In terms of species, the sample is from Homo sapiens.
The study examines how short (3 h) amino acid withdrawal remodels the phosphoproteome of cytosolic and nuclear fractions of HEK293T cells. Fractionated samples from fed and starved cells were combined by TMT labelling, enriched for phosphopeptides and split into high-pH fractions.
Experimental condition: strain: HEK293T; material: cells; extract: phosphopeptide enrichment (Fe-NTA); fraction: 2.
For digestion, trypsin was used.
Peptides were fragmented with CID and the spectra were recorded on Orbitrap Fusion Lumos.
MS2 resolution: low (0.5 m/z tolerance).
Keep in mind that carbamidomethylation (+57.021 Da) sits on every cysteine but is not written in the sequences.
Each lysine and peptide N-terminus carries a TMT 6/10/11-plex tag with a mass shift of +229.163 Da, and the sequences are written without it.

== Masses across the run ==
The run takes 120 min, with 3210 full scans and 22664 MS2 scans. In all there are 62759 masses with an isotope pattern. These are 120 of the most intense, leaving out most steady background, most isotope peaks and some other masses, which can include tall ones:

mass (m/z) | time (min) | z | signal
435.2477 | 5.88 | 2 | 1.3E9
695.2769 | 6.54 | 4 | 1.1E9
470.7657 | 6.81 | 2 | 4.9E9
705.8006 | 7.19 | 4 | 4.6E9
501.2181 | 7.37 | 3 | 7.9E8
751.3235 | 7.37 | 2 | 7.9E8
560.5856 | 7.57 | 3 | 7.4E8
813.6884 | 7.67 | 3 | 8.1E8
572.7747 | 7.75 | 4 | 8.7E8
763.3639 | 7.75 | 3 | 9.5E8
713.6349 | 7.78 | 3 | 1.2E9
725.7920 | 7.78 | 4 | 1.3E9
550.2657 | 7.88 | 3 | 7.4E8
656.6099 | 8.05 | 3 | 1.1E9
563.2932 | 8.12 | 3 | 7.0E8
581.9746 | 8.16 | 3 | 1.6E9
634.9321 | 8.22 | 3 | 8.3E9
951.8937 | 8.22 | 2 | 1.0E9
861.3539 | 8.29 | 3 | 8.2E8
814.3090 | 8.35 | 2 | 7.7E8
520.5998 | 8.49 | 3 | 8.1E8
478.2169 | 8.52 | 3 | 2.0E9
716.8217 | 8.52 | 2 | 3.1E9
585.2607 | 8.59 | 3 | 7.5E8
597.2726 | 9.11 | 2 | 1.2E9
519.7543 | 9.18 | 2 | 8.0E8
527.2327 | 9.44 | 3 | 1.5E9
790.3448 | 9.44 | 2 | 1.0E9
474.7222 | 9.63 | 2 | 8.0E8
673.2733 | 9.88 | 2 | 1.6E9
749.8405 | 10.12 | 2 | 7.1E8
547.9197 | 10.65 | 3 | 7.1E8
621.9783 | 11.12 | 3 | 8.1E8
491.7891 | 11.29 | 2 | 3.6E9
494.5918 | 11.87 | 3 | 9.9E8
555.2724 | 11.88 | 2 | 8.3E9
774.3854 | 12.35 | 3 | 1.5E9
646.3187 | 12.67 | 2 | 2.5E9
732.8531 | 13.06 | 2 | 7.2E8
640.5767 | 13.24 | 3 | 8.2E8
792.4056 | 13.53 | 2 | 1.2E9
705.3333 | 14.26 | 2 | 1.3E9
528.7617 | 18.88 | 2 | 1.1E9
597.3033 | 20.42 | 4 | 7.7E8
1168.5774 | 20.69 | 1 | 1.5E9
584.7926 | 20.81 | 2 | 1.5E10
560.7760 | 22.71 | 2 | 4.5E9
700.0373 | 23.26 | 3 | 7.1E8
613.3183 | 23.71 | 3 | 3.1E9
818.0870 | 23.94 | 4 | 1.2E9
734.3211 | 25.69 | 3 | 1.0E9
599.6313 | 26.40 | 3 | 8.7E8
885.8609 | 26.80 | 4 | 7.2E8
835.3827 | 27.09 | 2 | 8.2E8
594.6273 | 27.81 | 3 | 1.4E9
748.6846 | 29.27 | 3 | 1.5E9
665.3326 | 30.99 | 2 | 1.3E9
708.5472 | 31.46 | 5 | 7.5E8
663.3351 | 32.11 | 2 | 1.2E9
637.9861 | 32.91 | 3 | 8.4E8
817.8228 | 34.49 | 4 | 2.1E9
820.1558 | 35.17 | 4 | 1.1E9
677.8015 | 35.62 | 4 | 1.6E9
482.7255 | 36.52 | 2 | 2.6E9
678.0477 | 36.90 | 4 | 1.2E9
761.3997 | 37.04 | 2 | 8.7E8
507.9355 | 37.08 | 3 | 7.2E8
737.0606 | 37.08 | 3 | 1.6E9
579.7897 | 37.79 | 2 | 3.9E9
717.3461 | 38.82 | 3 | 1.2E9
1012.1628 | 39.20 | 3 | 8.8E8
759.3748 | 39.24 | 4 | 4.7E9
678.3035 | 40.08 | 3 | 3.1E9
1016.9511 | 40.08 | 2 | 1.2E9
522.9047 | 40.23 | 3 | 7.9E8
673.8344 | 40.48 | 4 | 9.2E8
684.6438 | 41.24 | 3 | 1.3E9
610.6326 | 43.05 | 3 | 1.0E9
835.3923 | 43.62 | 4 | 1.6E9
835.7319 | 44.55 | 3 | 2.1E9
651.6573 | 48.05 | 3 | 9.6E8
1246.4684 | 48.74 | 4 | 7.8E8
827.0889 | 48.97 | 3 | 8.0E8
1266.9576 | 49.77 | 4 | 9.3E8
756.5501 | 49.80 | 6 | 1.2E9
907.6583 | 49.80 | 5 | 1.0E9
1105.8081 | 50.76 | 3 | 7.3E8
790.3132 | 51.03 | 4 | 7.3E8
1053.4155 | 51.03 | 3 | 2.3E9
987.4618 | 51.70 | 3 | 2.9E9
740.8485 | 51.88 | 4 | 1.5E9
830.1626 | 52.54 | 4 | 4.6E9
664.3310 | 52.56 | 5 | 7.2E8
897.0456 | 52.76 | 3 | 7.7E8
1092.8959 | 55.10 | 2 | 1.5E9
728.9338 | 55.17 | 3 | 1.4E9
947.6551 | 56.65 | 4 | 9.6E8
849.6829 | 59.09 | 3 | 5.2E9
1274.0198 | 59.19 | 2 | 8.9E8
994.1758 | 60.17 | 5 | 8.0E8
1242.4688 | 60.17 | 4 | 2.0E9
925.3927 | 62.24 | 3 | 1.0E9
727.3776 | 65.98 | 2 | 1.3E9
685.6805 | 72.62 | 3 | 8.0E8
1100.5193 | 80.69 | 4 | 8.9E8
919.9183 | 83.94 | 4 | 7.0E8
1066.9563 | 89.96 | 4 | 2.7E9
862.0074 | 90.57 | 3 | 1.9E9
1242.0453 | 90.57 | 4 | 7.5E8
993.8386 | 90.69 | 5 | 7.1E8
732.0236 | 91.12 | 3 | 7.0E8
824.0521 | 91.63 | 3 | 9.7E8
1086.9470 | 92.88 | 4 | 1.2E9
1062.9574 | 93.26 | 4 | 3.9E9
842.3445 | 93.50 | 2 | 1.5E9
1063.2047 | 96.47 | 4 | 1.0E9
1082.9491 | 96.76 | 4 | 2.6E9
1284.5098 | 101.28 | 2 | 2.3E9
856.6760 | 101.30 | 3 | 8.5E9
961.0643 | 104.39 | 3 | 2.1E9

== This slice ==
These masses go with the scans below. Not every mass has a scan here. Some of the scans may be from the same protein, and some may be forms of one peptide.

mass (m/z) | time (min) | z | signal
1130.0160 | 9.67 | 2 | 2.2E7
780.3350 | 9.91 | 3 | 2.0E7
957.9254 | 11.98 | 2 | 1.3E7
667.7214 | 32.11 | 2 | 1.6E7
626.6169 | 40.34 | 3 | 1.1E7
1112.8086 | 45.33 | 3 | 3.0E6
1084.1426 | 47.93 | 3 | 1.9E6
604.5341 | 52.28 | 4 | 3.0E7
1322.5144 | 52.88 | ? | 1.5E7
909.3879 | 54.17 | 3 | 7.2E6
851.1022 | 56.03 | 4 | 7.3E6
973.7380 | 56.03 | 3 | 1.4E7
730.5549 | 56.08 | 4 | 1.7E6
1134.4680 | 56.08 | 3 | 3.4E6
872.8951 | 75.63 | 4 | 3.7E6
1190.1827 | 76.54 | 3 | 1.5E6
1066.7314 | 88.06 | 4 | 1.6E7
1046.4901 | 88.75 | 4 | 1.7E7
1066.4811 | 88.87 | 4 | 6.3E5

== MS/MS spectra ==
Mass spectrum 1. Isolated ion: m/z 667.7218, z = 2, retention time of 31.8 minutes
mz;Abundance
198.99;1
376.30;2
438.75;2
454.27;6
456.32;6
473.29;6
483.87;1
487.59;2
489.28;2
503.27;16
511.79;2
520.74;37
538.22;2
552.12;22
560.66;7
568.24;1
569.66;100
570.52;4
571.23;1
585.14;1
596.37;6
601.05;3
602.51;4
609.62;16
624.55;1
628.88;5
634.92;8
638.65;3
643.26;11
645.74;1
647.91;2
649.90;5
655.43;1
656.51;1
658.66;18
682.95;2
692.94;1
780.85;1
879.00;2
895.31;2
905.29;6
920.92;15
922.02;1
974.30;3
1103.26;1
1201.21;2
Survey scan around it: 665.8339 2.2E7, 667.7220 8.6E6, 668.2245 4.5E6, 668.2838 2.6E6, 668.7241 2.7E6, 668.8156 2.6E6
Leading candidate: LIS(+79.97)S(+79.97)DS(+79.97)ED (80%)
Annotated peaks: [(456.32, "b2"), (658.66, "prec-H2O^2"), (879.00, "y6"), (905.29, "b5")]

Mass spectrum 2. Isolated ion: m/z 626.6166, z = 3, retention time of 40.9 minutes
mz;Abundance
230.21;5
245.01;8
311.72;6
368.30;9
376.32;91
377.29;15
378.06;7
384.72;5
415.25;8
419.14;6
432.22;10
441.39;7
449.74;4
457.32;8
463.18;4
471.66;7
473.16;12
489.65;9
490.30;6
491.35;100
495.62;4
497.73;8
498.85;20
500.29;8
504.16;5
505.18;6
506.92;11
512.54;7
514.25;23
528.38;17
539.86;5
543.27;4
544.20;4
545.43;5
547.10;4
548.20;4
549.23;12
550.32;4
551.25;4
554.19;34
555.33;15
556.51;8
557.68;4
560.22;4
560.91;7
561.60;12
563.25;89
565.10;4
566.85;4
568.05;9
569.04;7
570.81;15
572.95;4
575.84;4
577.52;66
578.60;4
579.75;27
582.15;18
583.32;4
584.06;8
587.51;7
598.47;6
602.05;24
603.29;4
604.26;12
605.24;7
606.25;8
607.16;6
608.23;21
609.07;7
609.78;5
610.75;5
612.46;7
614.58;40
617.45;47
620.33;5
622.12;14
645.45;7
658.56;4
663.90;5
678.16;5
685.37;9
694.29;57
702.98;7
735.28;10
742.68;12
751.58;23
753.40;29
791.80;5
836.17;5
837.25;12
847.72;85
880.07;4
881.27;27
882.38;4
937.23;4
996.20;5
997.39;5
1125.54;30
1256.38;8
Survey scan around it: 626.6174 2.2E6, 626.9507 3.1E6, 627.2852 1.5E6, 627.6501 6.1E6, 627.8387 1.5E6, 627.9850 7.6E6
Leading candidate: SGT(+79.97)PTQDEMMDK (70%) / S(+79.97)GTPTQDEMMDK (25%)
Annotated peaks, assuming the first: [(311.72, "y3^2"), (376.32, "y1"), (377.29, "y1 iso1"), (432.22, "b6-H2O^2"), (449.74, "b7-H3PO4^2"), (457.32, "b3-H3PO4"), (491.35, "y2"), (498.85, "b7^2"), (514.25, "b8-H3PO4^2"), (563.25, "b8^2 or y7^2"), (579.75, "b9-H3PO4^2"), (645.45, "b10-H3PO4^2"), (685.37, "b10-H2O^2"), (694.29, "b10^2"), (702.98, "b11-H3PO4^2"), (753.40, "y4 or b5"), (1125.54, "y7 or b8")]

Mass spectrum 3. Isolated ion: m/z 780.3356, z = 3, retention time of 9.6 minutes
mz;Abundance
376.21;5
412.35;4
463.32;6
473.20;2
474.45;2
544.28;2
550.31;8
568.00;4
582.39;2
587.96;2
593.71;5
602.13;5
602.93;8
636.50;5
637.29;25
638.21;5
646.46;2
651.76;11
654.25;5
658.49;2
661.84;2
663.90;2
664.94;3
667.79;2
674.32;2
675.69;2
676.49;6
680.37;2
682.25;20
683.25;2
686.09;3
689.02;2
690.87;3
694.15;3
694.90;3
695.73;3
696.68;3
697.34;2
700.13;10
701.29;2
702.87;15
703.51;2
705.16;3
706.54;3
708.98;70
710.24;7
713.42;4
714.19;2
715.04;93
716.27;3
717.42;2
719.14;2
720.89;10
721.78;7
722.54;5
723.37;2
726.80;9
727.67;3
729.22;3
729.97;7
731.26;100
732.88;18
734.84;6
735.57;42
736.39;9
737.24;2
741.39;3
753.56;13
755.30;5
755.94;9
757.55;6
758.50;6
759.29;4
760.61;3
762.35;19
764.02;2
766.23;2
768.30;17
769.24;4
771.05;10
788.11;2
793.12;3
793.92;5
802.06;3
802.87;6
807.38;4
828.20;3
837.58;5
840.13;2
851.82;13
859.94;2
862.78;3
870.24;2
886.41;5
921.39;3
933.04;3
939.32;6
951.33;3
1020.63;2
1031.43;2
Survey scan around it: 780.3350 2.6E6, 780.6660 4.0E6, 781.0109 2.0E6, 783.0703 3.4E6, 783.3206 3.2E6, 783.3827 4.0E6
Leading candidate: TS(+79.97)RDTS(+79.97)PS(+79.97)SGSAVSSSK (40%) / TS(+79.97)RDTS(+79.97)PSS(+79.97)GSAVSSSK (15%) / TSRDT(+79.97)S(+79.97)PS(+79.97)SGSAVSSSK (10%) / T(+79.97)SRDTS(+79.97)PS(+79.97)SGSAVSSSK (5%)
Annotated peaks, assuming the first: [(376.21, "y1"), (463.32, "y2"), (550.31, "y3"), (637.29, "y4"), (638.21, "y4 iso1"), (654.25, "b3"), (674.32, "b10-H3PO4^2"), (726.80, "y12-NH3^2 or y12-H2O^2"), (735.57, "y12^2"), (753.56, "b12-H3PO4^2"), (807.38, "y6"), (851.82, "b13^2")]

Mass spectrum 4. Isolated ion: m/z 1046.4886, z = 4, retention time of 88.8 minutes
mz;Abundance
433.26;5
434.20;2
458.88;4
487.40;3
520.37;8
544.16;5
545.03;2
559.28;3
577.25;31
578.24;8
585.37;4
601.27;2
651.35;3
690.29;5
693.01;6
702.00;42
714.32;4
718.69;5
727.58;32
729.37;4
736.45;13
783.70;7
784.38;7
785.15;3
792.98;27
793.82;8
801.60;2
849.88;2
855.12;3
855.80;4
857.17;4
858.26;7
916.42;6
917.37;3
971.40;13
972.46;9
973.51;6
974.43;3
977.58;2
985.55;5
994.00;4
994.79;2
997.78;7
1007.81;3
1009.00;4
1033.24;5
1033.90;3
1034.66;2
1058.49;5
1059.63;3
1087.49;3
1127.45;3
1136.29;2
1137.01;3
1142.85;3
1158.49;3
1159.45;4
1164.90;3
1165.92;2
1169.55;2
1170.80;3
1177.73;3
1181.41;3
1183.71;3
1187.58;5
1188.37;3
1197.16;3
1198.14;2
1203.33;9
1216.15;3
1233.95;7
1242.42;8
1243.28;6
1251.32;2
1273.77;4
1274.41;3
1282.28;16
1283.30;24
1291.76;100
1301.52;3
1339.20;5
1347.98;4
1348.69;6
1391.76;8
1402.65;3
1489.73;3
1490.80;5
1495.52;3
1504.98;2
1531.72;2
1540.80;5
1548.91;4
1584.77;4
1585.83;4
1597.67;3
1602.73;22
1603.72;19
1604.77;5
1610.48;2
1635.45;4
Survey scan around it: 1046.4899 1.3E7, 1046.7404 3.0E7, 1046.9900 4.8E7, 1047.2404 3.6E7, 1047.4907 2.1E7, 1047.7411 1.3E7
Leading candidate: IEEQELSENTSLPAEEANGSLS(+79.97)EEEANGPELGSGK (45%) / IEEQELSENTSLPAEEANGS(+79.97)LSEEEANGPELGSGK (35%) / IEEQELSENTS(+79.97)LPAEEANGSLSEEEANGPELGSGK (10%)
Annotated peaks, assuming the first: [(433.26, "y2"), (559.28, "y4-H2O"), (577.25, "y4"), (578.24, "y4 iso1"), (601.27, "b3"), (690.29, "y5"), (702.00, "b10^2"), (729.37, "b4"), (916.42, "y7"), (917.37, "y7 iso1"), (971.40, "b6"), (972.46, "b6 iso1"), (1058.49, "b7"), (1059.63, "b7 iso1"), (1087.49, "y9"), (1169.55, "b8-H2O"), (1187.58, "b8"), (1242.42, "y22^2"), (1282.28, "y23-H2O^2"), (1301.52, "b9"), (1402.65, "b10"), (1602.73, "b12"), (1603.72, "b12 iso1")]

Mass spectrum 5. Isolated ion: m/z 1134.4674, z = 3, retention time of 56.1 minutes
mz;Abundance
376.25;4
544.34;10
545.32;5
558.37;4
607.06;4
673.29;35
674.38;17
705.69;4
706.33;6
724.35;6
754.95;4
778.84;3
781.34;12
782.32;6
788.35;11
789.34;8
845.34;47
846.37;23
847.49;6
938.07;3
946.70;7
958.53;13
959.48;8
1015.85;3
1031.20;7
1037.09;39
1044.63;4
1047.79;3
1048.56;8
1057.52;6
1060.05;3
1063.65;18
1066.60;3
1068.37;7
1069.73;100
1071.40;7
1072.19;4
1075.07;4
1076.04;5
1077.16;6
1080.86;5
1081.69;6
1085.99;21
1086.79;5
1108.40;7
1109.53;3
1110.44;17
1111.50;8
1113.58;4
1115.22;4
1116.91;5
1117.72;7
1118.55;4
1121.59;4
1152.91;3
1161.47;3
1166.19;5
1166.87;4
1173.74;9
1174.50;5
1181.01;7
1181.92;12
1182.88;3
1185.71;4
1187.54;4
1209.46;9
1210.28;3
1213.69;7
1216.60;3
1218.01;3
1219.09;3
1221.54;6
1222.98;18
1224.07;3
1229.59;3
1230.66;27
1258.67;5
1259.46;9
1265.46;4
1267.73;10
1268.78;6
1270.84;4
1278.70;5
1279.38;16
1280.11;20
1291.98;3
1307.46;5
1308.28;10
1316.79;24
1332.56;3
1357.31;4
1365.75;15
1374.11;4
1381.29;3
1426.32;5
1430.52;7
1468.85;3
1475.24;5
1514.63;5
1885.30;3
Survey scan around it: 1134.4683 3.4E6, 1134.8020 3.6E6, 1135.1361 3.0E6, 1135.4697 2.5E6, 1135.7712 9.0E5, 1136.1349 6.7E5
Leading candidate: GRDDPGQQET(+79.97)DS(+79.97)S(+79.97)EDEDIIGPM(+15.99)PAK (95%)
Annotated peaks: [(376.25, "y1"), (544.34, "y3"), (545.32, "y3 iso1"), (558.37, "b3"), (673.29, "b4"), (674.38, "b4 iso1"), (705.69, "b11-H3PO4^2"), (788.35, "y5"), (845.34, "y6"), (846.37, "y6 iso1"), (958.53, "y7"), (959.48, "y7 iso1"), (1108.40, "b16^2"), (1116.91, "b17-H3PO4^2"), (1173.74, "b18-H3PO4^2"), (1258.67, "b20-H3PO4^2"), (1267.73, "y20-H3PO4^2"), (1316.79, "y20^2")]

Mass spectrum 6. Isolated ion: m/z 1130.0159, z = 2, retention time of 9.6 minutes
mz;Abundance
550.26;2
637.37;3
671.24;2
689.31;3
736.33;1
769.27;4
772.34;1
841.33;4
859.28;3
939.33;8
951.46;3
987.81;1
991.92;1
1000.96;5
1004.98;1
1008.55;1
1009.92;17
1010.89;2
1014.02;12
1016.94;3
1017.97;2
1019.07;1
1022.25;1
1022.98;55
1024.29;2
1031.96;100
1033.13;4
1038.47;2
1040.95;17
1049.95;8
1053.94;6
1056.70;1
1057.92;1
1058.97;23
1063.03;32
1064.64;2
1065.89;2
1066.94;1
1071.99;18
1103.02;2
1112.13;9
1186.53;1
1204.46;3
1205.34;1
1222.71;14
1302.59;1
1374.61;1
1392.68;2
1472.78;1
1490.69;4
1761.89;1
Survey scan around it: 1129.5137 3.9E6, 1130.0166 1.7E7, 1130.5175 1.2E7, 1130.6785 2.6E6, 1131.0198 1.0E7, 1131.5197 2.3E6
Leading candidate: TS(+79.97)RDTS(+79.97)PSSGSAVSSSK (45%) / T(+79.97)SRDTS(+79.97)PSSGSAVSSSK (15%) / TS(+79.97)RDTSPS(+79.97)SGSAVSSSK (10%)
Annotated peaks, assuming the first: [(671.24, "b4-H3PO4"), (769.27, "b4"), (772.34, "b5-H3PO4"), (939.33, "b6-H3PO4"), (951.46, "y8"), (1038.47, "y9"), (1204.46, "b8-NH3"), (1205.34, "b8-NH3 iso1"), (1222.71, "y11"), (1392.68, "y13-H3PO4"), (1490.69, "y13")]

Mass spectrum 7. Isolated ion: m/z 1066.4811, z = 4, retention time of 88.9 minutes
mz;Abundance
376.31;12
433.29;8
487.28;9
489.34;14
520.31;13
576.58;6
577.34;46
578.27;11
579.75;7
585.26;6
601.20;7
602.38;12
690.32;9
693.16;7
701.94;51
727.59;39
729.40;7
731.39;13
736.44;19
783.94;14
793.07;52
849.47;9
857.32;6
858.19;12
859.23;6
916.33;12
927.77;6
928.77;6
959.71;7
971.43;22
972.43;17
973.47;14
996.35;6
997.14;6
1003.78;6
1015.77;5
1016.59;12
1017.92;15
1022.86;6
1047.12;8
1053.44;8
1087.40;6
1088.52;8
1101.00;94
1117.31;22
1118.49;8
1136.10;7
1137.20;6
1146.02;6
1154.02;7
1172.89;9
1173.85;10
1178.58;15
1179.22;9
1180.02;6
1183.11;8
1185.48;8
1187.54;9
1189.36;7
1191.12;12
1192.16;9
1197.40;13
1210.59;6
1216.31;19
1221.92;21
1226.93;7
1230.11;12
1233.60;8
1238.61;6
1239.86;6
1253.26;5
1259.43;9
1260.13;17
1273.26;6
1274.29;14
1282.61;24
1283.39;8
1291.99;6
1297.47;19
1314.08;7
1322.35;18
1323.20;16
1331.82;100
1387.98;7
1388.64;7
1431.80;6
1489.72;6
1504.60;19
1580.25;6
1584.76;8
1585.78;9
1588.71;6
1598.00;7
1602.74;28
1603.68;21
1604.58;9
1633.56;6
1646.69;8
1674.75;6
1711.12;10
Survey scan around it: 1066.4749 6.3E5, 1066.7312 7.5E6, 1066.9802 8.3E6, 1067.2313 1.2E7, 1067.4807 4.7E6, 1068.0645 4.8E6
Leading candidate: IEEQELSENTSLPAEEANGS(+79.97)LS(+79.97)EEEANGPELGSGK (85%)
Annotated peaks: [(376.31, "y1"), (433.29, "y2"), (487.28, "y8^2"), (520.31, "y3"), (577.34, "y4"), (578.27, "y4 iso1"), (579.75, "y10^2"), (601.20, "b3"), (690.32, "y5"), (701.94, "b10^2"), (729.40, "b4"), (858.19, "b5"), (859.23, "b5 iso1"), (916.33, "y7"), (971.43, "b6"), (972.43, "b6 iso1"), (1016.59, "y17-H2O^2"), (1087.40, "y9"), (1136.10, "b19^2"), (1187.54, "b8"), (1210.59, "b20-H2O^2"), (1233.60, "y22-H3PO4^2"), (1282.61, "y22^2"), (1504.60, "b25-H3PO4^2"), (1584.76, "b12-H2O"), (1585.78, "b12-NH3"), (1588.71, "b26^2"), (1602.74, "b12"), (1603.68, "b12 iso1"), (1646.69, "y29^2")]

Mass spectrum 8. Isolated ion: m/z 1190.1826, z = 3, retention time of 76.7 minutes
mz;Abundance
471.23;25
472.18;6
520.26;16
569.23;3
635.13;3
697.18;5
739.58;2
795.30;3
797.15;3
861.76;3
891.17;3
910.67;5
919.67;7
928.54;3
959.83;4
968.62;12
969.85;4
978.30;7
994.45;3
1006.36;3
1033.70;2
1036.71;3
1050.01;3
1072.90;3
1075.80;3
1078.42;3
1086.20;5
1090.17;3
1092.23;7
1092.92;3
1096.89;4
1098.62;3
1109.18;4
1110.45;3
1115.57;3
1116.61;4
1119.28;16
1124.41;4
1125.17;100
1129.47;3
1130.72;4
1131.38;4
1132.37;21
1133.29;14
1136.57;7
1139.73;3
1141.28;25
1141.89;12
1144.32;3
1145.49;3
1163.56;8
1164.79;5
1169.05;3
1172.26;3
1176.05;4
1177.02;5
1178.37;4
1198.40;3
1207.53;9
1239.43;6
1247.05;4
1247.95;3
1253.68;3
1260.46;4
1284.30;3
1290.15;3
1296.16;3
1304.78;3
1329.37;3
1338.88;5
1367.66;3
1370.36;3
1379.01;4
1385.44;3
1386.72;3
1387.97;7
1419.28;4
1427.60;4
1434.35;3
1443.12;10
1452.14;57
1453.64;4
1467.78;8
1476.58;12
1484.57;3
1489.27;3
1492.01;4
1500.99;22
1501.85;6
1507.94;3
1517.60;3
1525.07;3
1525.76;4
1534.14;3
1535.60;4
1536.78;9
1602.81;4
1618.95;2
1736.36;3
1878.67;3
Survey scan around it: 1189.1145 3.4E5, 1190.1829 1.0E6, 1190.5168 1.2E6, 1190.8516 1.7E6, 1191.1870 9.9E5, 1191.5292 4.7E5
Leading candidate: SAT(+79.97)PEPVTDNRDVEDMELS(+79.97)DVEDDGSK (65%) / S(+79.97)ATPEPVTDNRDVEDMELS(+79.97)DVEDDGSK (30%)
Annotated peaks, assuming the first: [(471.23, "b3-H3PO4"), (472.18, "b3-H3PO4 iso1"), (520.26, "y3"), (569.23, "b3"), (635.13, "y4"), (697.18, "b5-H3PO4"), (795.30, "b5"), (861.76, "b14-H3PO4^2"), (968.62, "b15^2 or y23^3"), (978.30, "y7"), (994.45, "b8-H3PO4"), (1124.41, "y17^2"), (1132.37, "y18-H3PO4^2"), (1207.53, "b9"), (1247.05, "b20-H3PO4^2"), (1260.46, "y9"), (1443.12, "y23-H2O^2"), (1452.14, "y23^2"), (1467.78, "b23^2"), (1476.58, "b24-H3PO4^2"), (1484.57, "y11-H2O"), (1500.99, "y24^2"), (1525.07, "b24^2"), (1535.60, "y12-H3PO4"), (1878.67, "y15-H3PO4")]

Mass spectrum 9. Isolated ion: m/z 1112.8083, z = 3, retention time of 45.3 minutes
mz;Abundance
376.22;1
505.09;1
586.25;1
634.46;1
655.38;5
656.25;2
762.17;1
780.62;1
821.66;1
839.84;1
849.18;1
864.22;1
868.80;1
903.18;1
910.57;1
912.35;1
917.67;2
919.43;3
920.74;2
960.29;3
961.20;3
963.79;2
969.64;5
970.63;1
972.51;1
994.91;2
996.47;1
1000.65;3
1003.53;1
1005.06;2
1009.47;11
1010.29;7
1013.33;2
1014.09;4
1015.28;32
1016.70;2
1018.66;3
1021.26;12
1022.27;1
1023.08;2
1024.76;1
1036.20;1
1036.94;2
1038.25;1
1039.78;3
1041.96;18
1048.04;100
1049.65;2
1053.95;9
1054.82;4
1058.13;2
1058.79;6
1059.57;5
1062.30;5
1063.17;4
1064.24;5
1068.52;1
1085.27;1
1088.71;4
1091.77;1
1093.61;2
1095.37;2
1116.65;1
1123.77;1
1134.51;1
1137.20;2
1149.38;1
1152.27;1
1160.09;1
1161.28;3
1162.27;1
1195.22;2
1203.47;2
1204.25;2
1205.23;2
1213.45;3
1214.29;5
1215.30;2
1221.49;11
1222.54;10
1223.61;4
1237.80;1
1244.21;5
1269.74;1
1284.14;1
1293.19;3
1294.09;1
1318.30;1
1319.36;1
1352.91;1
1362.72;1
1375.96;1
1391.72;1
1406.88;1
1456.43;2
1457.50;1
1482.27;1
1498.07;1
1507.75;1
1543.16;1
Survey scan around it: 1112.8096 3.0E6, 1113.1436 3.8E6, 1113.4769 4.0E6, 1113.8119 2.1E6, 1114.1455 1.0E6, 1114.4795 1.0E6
Leading candidate: VTRS(+79.97)PS(+79.97)PVPQEEHS(+79.97)DPEMTEEEK (80%)
Annotated peaks: [(655.38, "b4-H3PO4"), (656.25, "b4-H3PO4 iso1"), (919.43, "b6-H3PO4"), (1005.06, "y14-H2O^2"), (1009.47, "b15-H3PO4^2"), (1016.70, "b7-H3PO4"), (1062.30, "y15^2"), (1213.45, "b8"), (1221.49, "y8"), (1222.54, "y8 iso1")]

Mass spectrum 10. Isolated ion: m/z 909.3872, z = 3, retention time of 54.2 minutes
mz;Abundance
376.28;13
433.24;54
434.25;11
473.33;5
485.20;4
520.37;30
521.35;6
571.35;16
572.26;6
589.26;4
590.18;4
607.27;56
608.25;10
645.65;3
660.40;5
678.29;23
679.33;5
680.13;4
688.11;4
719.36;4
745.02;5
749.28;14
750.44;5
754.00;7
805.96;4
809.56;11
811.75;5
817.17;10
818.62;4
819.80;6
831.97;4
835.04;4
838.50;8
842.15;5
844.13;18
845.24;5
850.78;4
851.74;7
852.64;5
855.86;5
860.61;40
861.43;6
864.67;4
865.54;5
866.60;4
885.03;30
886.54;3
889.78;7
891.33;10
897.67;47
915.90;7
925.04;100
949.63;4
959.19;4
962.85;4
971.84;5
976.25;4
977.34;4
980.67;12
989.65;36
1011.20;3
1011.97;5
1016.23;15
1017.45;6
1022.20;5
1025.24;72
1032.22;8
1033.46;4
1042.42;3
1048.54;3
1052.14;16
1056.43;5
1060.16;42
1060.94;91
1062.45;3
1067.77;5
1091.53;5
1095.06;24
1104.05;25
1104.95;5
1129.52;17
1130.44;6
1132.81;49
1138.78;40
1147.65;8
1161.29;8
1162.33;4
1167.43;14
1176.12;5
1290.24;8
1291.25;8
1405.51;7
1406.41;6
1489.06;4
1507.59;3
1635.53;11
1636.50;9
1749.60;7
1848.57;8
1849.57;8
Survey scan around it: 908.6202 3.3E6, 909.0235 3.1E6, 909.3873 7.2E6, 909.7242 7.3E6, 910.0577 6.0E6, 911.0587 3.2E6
Leading candidate: FDS(+79.97)DEEEEDTENVEAASSGK (99%)
Annotated peaks: [(376.28, "y1"), (433.24, "y2"), (434.25, "y2 iso1"), (520.37, "y3"), (521.35, "y3 iso1"), (589.26, "y4-H2O"), (607.27, "y4"), (608.25, "y4 iso1"), (660.40, "y5-H2O"), (678.29, "y5"), (679.33, "y5 iso1"), (749.28, "y6"), (750.44, "y6 iso1"), (809.56, "b11-H2O^2"), (925.04, "b13^2"), (989.65, "b14^2"), (1016.23, "b15-H2O^2 or b15-NH3^2"), (1025.24, "b15^2"), (1032.22, "b6"), (1060.16, "b16^2"), (1091.53, "y9"), (1095.06, "b17-H2O^2"), (1104.05, "b17^2"), (1147.65, "b18^2"), (1161.29, "b7"), (1162.33, "b7 iso1"), (1290.24, "b8"), (1291.25, "b8 iso1"), (1405.51, "b9"), (1406.41, "b9 iso1"), (1635.53, "b11"), (1636.50, "b11 iso1"), (1749.60, "b12"), (1848.57, "b13"), (1849.57, "b13 iso1")]

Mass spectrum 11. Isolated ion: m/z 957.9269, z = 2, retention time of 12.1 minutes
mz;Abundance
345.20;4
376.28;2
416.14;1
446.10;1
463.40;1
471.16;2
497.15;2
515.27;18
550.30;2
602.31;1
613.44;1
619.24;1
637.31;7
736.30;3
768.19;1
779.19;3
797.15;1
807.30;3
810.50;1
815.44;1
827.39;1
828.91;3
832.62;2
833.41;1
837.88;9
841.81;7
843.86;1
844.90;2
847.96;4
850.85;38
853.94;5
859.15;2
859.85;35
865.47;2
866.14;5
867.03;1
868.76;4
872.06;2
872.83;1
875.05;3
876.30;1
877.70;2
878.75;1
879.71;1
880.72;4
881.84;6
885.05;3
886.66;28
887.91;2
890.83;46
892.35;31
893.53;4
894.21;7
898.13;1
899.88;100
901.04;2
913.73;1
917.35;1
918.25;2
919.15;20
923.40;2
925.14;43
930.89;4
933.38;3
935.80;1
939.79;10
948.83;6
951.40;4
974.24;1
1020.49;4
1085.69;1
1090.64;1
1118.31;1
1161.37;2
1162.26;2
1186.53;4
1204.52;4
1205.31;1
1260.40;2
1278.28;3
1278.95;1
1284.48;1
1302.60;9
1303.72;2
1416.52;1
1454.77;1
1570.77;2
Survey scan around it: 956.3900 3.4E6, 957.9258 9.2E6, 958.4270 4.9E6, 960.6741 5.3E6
Leading candidate: DTS(+79.97)PSS(+79.97)GSAVSSSK (70%) / DTS(+79.97)PS(+79.97)SGSAVSSSK (15%)
Annotated peaks, assuming the first: [(345.20, "b1"), (376.28, "y1"), (515.27, "b3-H3PO4"), (550.30, "y3"), (637.31, "y4"), (736.30, "y5"), (779.19, "b5-H2O"), (807.30, "y6"), (866.14, "b6-H3PO4"), (867.03, "b6-H3PO4 iso1"), (923.40, "b7-H3PO4"), (933.38, "y8-H2O"), (948.83, "prec-H2O^2"), (951.40, "y8"), (1020.49, "y9-H3PO4"), (1204.52, "y11-H3PO4"), (1278.28, "b10"), (1302.60, "y11"), (1303.72, "y11 iso1")]

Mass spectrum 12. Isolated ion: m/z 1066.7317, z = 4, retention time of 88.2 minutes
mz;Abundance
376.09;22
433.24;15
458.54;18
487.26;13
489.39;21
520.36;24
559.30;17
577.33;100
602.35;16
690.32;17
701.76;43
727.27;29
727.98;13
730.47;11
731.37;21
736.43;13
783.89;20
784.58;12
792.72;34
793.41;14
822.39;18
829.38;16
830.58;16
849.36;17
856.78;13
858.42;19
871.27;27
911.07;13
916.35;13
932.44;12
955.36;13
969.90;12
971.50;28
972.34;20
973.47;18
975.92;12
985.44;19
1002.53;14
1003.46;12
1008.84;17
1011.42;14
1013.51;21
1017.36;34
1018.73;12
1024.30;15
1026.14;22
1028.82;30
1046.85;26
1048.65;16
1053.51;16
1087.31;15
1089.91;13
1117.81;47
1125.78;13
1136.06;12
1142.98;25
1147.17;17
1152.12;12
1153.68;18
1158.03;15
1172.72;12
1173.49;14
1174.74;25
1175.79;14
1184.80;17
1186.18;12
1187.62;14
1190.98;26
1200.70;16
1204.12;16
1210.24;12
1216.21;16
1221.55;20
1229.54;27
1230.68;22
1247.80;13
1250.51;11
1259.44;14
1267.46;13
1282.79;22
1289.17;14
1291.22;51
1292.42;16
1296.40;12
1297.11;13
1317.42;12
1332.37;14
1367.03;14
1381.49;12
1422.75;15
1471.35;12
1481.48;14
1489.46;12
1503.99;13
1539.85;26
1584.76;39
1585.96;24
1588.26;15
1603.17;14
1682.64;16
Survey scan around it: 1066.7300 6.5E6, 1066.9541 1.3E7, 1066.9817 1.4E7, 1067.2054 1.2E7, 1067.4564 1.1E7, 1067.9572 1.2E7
Leading candidate: IEEQELSENTS(+79.97)LPAEEANGS(+79.97)LSEEEANGPELGSGK selected as M+1 (20%) / IEEQELS(+79.97)ENTSLPAEEANGS(+79.97)LSEEEANGPELGSGK selected as M+1 (15%) / IEEQELSENTS(+79.97)LPAEEANGSLS(+79.97)EEEANGPELGSGK selected as M+1 (15%) / IEEQELS(+79.97)ENTSLPAEEANGSLS(+79.97)EEEANGPELGSGK selected as M+1 (10%)
Annotated peaks, assuming the first: [(376.09, "y1"), (433.24, "y2"), (520.36, "y3"), (559.30, "y4-H2O"), (577.33, "y4"), (690.32, "y5"), (701.76, "b10^2"), (858.42, "b5"), (916.35, "y7"), (971.50, "b6"), (972.34, "b6 iso1"), (985.44, "y17^2"), (1187.62, "b8"), (1259.44, "b20^2"), (1291.22, "y23^2"), (1539.85, "b26-H3PO4^2"), (1584.76, "b12-H3PO4"), (1603.17, "y28^2"), (1682.64, "b12")]

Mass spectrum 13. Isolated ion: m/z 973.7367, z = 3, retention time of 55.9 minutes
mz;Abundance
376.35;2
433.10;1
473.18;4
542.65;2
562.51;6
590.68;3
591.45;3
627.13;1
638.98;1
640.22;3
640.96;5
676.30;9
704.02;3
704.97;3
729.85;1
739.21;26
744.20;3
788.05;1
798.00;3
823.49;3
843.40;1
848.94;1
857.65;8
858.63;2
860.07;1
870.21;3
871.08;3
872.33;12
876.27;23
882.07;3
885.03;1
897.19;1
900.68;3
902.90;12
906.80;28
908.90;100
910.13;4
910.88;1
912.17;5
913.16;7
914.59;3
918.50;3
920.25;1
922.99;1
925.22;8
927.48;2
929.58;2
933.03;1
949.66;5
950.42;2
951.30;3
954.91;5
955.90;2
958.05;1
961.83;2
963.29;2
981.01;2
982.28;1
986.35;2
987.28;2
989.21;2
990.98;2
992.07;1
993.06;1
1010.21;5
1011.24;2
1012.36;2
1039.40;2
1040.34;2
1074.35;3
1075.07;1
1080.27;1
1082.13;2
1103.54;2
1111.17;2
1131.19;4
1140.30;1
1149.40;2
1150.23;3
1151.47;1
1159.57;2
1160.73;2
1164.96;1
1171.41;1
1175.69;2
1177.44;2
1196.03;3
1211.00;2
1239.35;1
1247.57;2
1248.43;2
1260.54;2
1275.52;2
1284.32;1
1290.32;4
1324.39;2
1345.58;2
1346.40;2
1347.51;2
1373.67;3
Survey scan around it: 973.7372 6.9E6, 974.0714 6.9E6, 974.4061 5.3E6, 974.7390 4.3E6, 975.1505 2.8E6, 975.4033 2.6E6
Leading candidate: VLENGEDHGVAGS(+79.97)PAS(+79.97)PAS(+79.97)IEEER (95%)
Annotated peaks: [(590.68, "b9^2"), (640.22, "b10^2"), (676.30, "b11^2"), (739.21, "b13-H3PO4^2"), (744.20, "y6-H3PO4"), (870.21, "y15^2"), (872.33, "b15^2"), (906.80, "b16-H3PO4^2"), (912.17, "y8-H3PO4"), (913.16, "y7"), (918.50, "y17-H3PO4^2"), (954.91, "b17-H3PO4^2"), (1010.21, "y8"), (1011.24, "y8 iso1"), (1040.34, "y19-H3PO4^2"), (1150.23, "y10-H3PO4"), (1248.43, "y10")]

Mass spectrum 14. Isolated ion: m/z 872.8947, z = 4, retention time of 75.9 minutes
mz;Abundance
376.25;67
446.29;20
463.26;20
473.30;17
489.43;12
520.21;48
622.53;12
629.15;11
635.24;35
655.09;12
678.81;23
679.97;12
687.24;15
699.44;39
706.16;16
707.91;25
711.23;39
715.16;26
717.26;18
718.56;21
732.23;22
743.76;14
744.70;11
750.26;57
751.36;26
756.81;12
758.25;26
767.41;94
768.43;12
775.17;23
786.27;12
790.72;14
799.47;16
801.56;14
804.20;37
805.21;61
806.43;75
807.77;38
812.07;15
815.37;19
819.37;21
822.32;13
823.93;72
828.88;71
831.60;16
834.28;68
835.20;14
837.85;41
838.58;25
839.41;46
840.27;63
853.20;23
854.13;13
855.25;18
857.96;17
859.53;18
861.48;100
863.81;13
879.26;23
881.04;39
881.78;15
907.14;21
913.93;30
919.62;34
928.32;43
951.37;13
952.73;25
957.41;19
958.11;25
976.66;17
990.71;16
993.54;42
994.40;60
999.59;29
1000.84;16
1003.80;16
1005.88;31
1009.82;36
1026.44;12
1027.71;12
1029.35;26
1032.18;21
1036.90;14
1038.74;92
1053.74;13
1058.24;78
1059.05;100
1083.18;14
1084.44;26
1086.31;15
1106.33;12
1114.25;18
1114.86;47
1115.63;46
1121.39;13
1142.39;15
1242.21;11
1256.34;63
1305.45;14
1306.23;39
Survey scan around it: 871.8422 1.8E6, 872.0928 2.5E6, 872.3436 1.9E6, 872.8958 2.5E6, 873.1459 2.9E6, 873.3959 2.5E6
Leading candidate: SATPEPVTDNRDVEDMELS(+79.97)DVEDDGSK (99%)
Annotated peaks: [(376.25, "y1"), (463.26, "y2"), (520.21, "y3"), (635.24, "y4"), (699.44, "b11^2"), (715.16, "b5"), (750.26, "y5"), (751.36, "y5 iso1"), (756.81, "b12^2"), (806.43, "b13^2"), (879.26, "y6"), (928.32, "b15^2"), (994.40, "b16^2 or b8-H2O"), (1058.24, "y26^3 or b17^2"), (1114.86, "b18^2"), (1256.34, "b20^2 or b21-H3PO4^2"), (1305.45, "b21^2")]

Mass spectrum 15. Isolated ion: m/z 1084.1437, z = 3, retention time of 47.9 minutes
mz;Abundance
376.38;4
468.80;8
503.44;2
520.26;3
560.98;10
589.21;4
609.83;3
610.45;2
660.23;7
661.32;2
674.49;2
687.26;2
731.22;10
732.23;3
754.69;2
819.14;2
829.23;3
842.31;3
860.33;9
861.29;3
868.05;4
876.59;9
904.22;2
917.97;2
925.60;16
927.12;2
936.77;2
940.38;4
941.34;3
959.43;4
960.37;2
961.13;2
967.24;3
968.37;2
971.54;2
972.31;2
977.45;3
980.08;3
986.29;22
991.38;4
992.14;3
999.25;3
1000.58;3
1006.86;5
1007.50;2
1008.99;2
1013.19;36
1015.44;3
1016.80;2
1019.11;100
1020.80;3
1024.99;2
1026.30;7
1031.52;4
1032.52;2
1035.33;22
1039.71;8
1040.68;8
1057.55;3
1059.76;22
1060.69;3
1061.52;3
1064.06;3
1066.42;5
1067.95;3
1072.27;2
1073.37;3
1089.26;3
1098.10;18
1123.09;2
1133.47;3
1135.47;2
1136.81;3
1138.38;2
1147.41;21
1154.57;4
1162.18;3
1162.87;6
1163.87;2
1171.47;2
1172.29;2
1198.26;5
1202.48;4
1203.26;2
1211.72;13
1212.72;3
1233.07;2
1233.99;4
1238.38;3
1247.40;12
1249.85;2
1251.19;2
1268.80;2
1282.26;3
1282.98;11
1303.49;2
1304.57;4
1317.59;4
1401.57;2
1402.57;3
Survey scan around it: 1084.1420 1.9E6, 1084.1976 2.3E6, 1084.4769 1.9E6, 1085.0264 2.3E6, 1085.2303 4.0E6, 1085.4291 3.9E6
Leading candidate: SKFDS(+79.97)DEEEEDTENVEAAS(+79.97)SGK (65%) / SKFDS(+79.97)DEEEEDTENVEAASS(+79.97)GK (15%) / S(+79.97)KFDSDEEEEDTENVEAAS(+79.97)SGK (15%)
Annotated peaks, assuming the first: [(376.38, "y1"), (520.26, "y3"), (560.98, "b6-H3PO4^2"), (687.26, "y4"), (731.22, "y6-H3PO4"), (732.23, "y6-H3PO4 iso1"), (860.33, "y7-H3PO4"), (861.29, "y7-H3PO4 iso1"), (876.59, "b11-H3PO4^2"), (925.60, "b11^2"), (927.12, "b12-H3PO4^2"), (1057.55, "y8"), (1147.41, "b15^2"), (1171.47, "y9"), (1198.26, "b17-H3PO4^2"), (1211.72, "b16^2"), (1247.40, "b17^2"), (1282.98, "b18^2"), (1401.57, "y11"), (1402.57, "y11 iso1")]

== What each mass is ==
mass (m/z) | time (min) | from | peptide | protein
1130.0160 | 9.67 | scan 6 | TS(+79.97)RDTS(+79.97)PSSGSAVSSSK (only a guess) | PPHLN1, if the peptide is right
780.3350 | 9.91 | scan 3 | TS(+79.97)RDTS(+79.97)PS(+79.97)SGSAVSSSK (only a guess) | PPHLN1, if the peptide is right
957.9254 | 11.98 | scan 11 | DTS(+79.97)PSS(+79.97)GSAVSSSK (site uncertain) | PPHLN1
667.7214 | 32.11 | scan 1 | LIS(+79.97)S(+79.97)DS(+79.97)ED (uncertain) | TERF1, if the peptide is right
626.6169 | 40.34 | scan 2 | SGT(+79.97)PTQDEMMDK (site uncertain) | RPRD2
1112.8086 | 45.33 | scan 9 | VTRS(+79.97)PS(+79.97)PVPQEEHS(+79.97)DPEMTEEEK (uncertain) | PNISR, if the peptide is right
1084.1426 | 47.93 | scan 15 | SKFDS(+79.97)DEEEEDTENVEAAS(+79.97)SGK (site uncertain) | PNISR
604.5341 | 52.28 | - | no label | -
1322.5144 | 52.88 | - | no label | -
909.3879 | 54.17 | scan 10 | FDS(+79.97)DEEEEDTENVEAASSGK | PNISR
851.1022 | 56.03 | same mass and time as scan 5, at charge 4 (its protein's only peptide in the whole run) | GRDDPGQQET(+79.97)DS(+79.97)S(+79.97)EDEDIIGPM(+15.99)PAK | GPALPP1 (rests on one peptide)
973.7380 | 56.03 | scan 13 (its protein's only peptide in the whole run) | VLENGEDHGVAGS(+79.97)PAS(+79.97)PAS(+79.97)IEEER | BRPF3 (rests on one peptide)
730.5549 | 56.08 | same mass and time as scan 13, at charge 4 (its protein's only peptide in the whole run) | VLENGEDHGVAGS(+79.97)PAS(+79.97)PAS(+79.97)IEEER | BRPF3 (rests on one peptide)
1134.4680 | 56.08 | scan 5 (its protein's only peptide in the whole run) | GRDDPGQQET(+79.97)DS(+79.97)S(+79.97)EDEDIIGPM(+15.99)PAK | GPALPP1 (rests on one peptide)
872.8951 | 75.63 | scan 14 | SATPEPVTDNRDVEDMELS(+79.97)DVEDDGSK | RPRD2
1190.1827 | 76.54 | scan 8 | SAT(+79.97)PEPVTDNRDVEDMELS(+79.97)DVEDDGSK (site uncertain) | RPRD2
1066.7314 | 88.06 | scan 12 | IEEQELSENTS(+79.97)LPAEEANGS(+79.97)LSEEEANGPELGSGK selected as M+1 (only a guess) | WRAP53, if the peptide is right
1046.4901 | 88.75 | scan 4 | IEEQELSENTSLPAEEANGSLS(+79.97)EEEANGPELGSGK (site uncertain) | WRAP53
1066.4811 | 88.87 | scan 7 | IEEQELSENTSLPAEEANGS(+79.97)LS(+79.97)EEEANGPELGSGK | WRAP53

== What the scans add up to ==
- Scans 2, 8 and 14: 2 peptides of Regulation of nuclear pre-mRNA domain-containing protein 2 (RPRD2, Q5VT52). These scans cover residues 356-382 and 730-741 of its 1461 residues.
- Scans 10 and 15: 2 peptides of Arginine/serine-rich protein PNISR (PNISR, Q8TF01). These scans cover residues 286-307 of its 805 residues. Scan 9 may belong here too.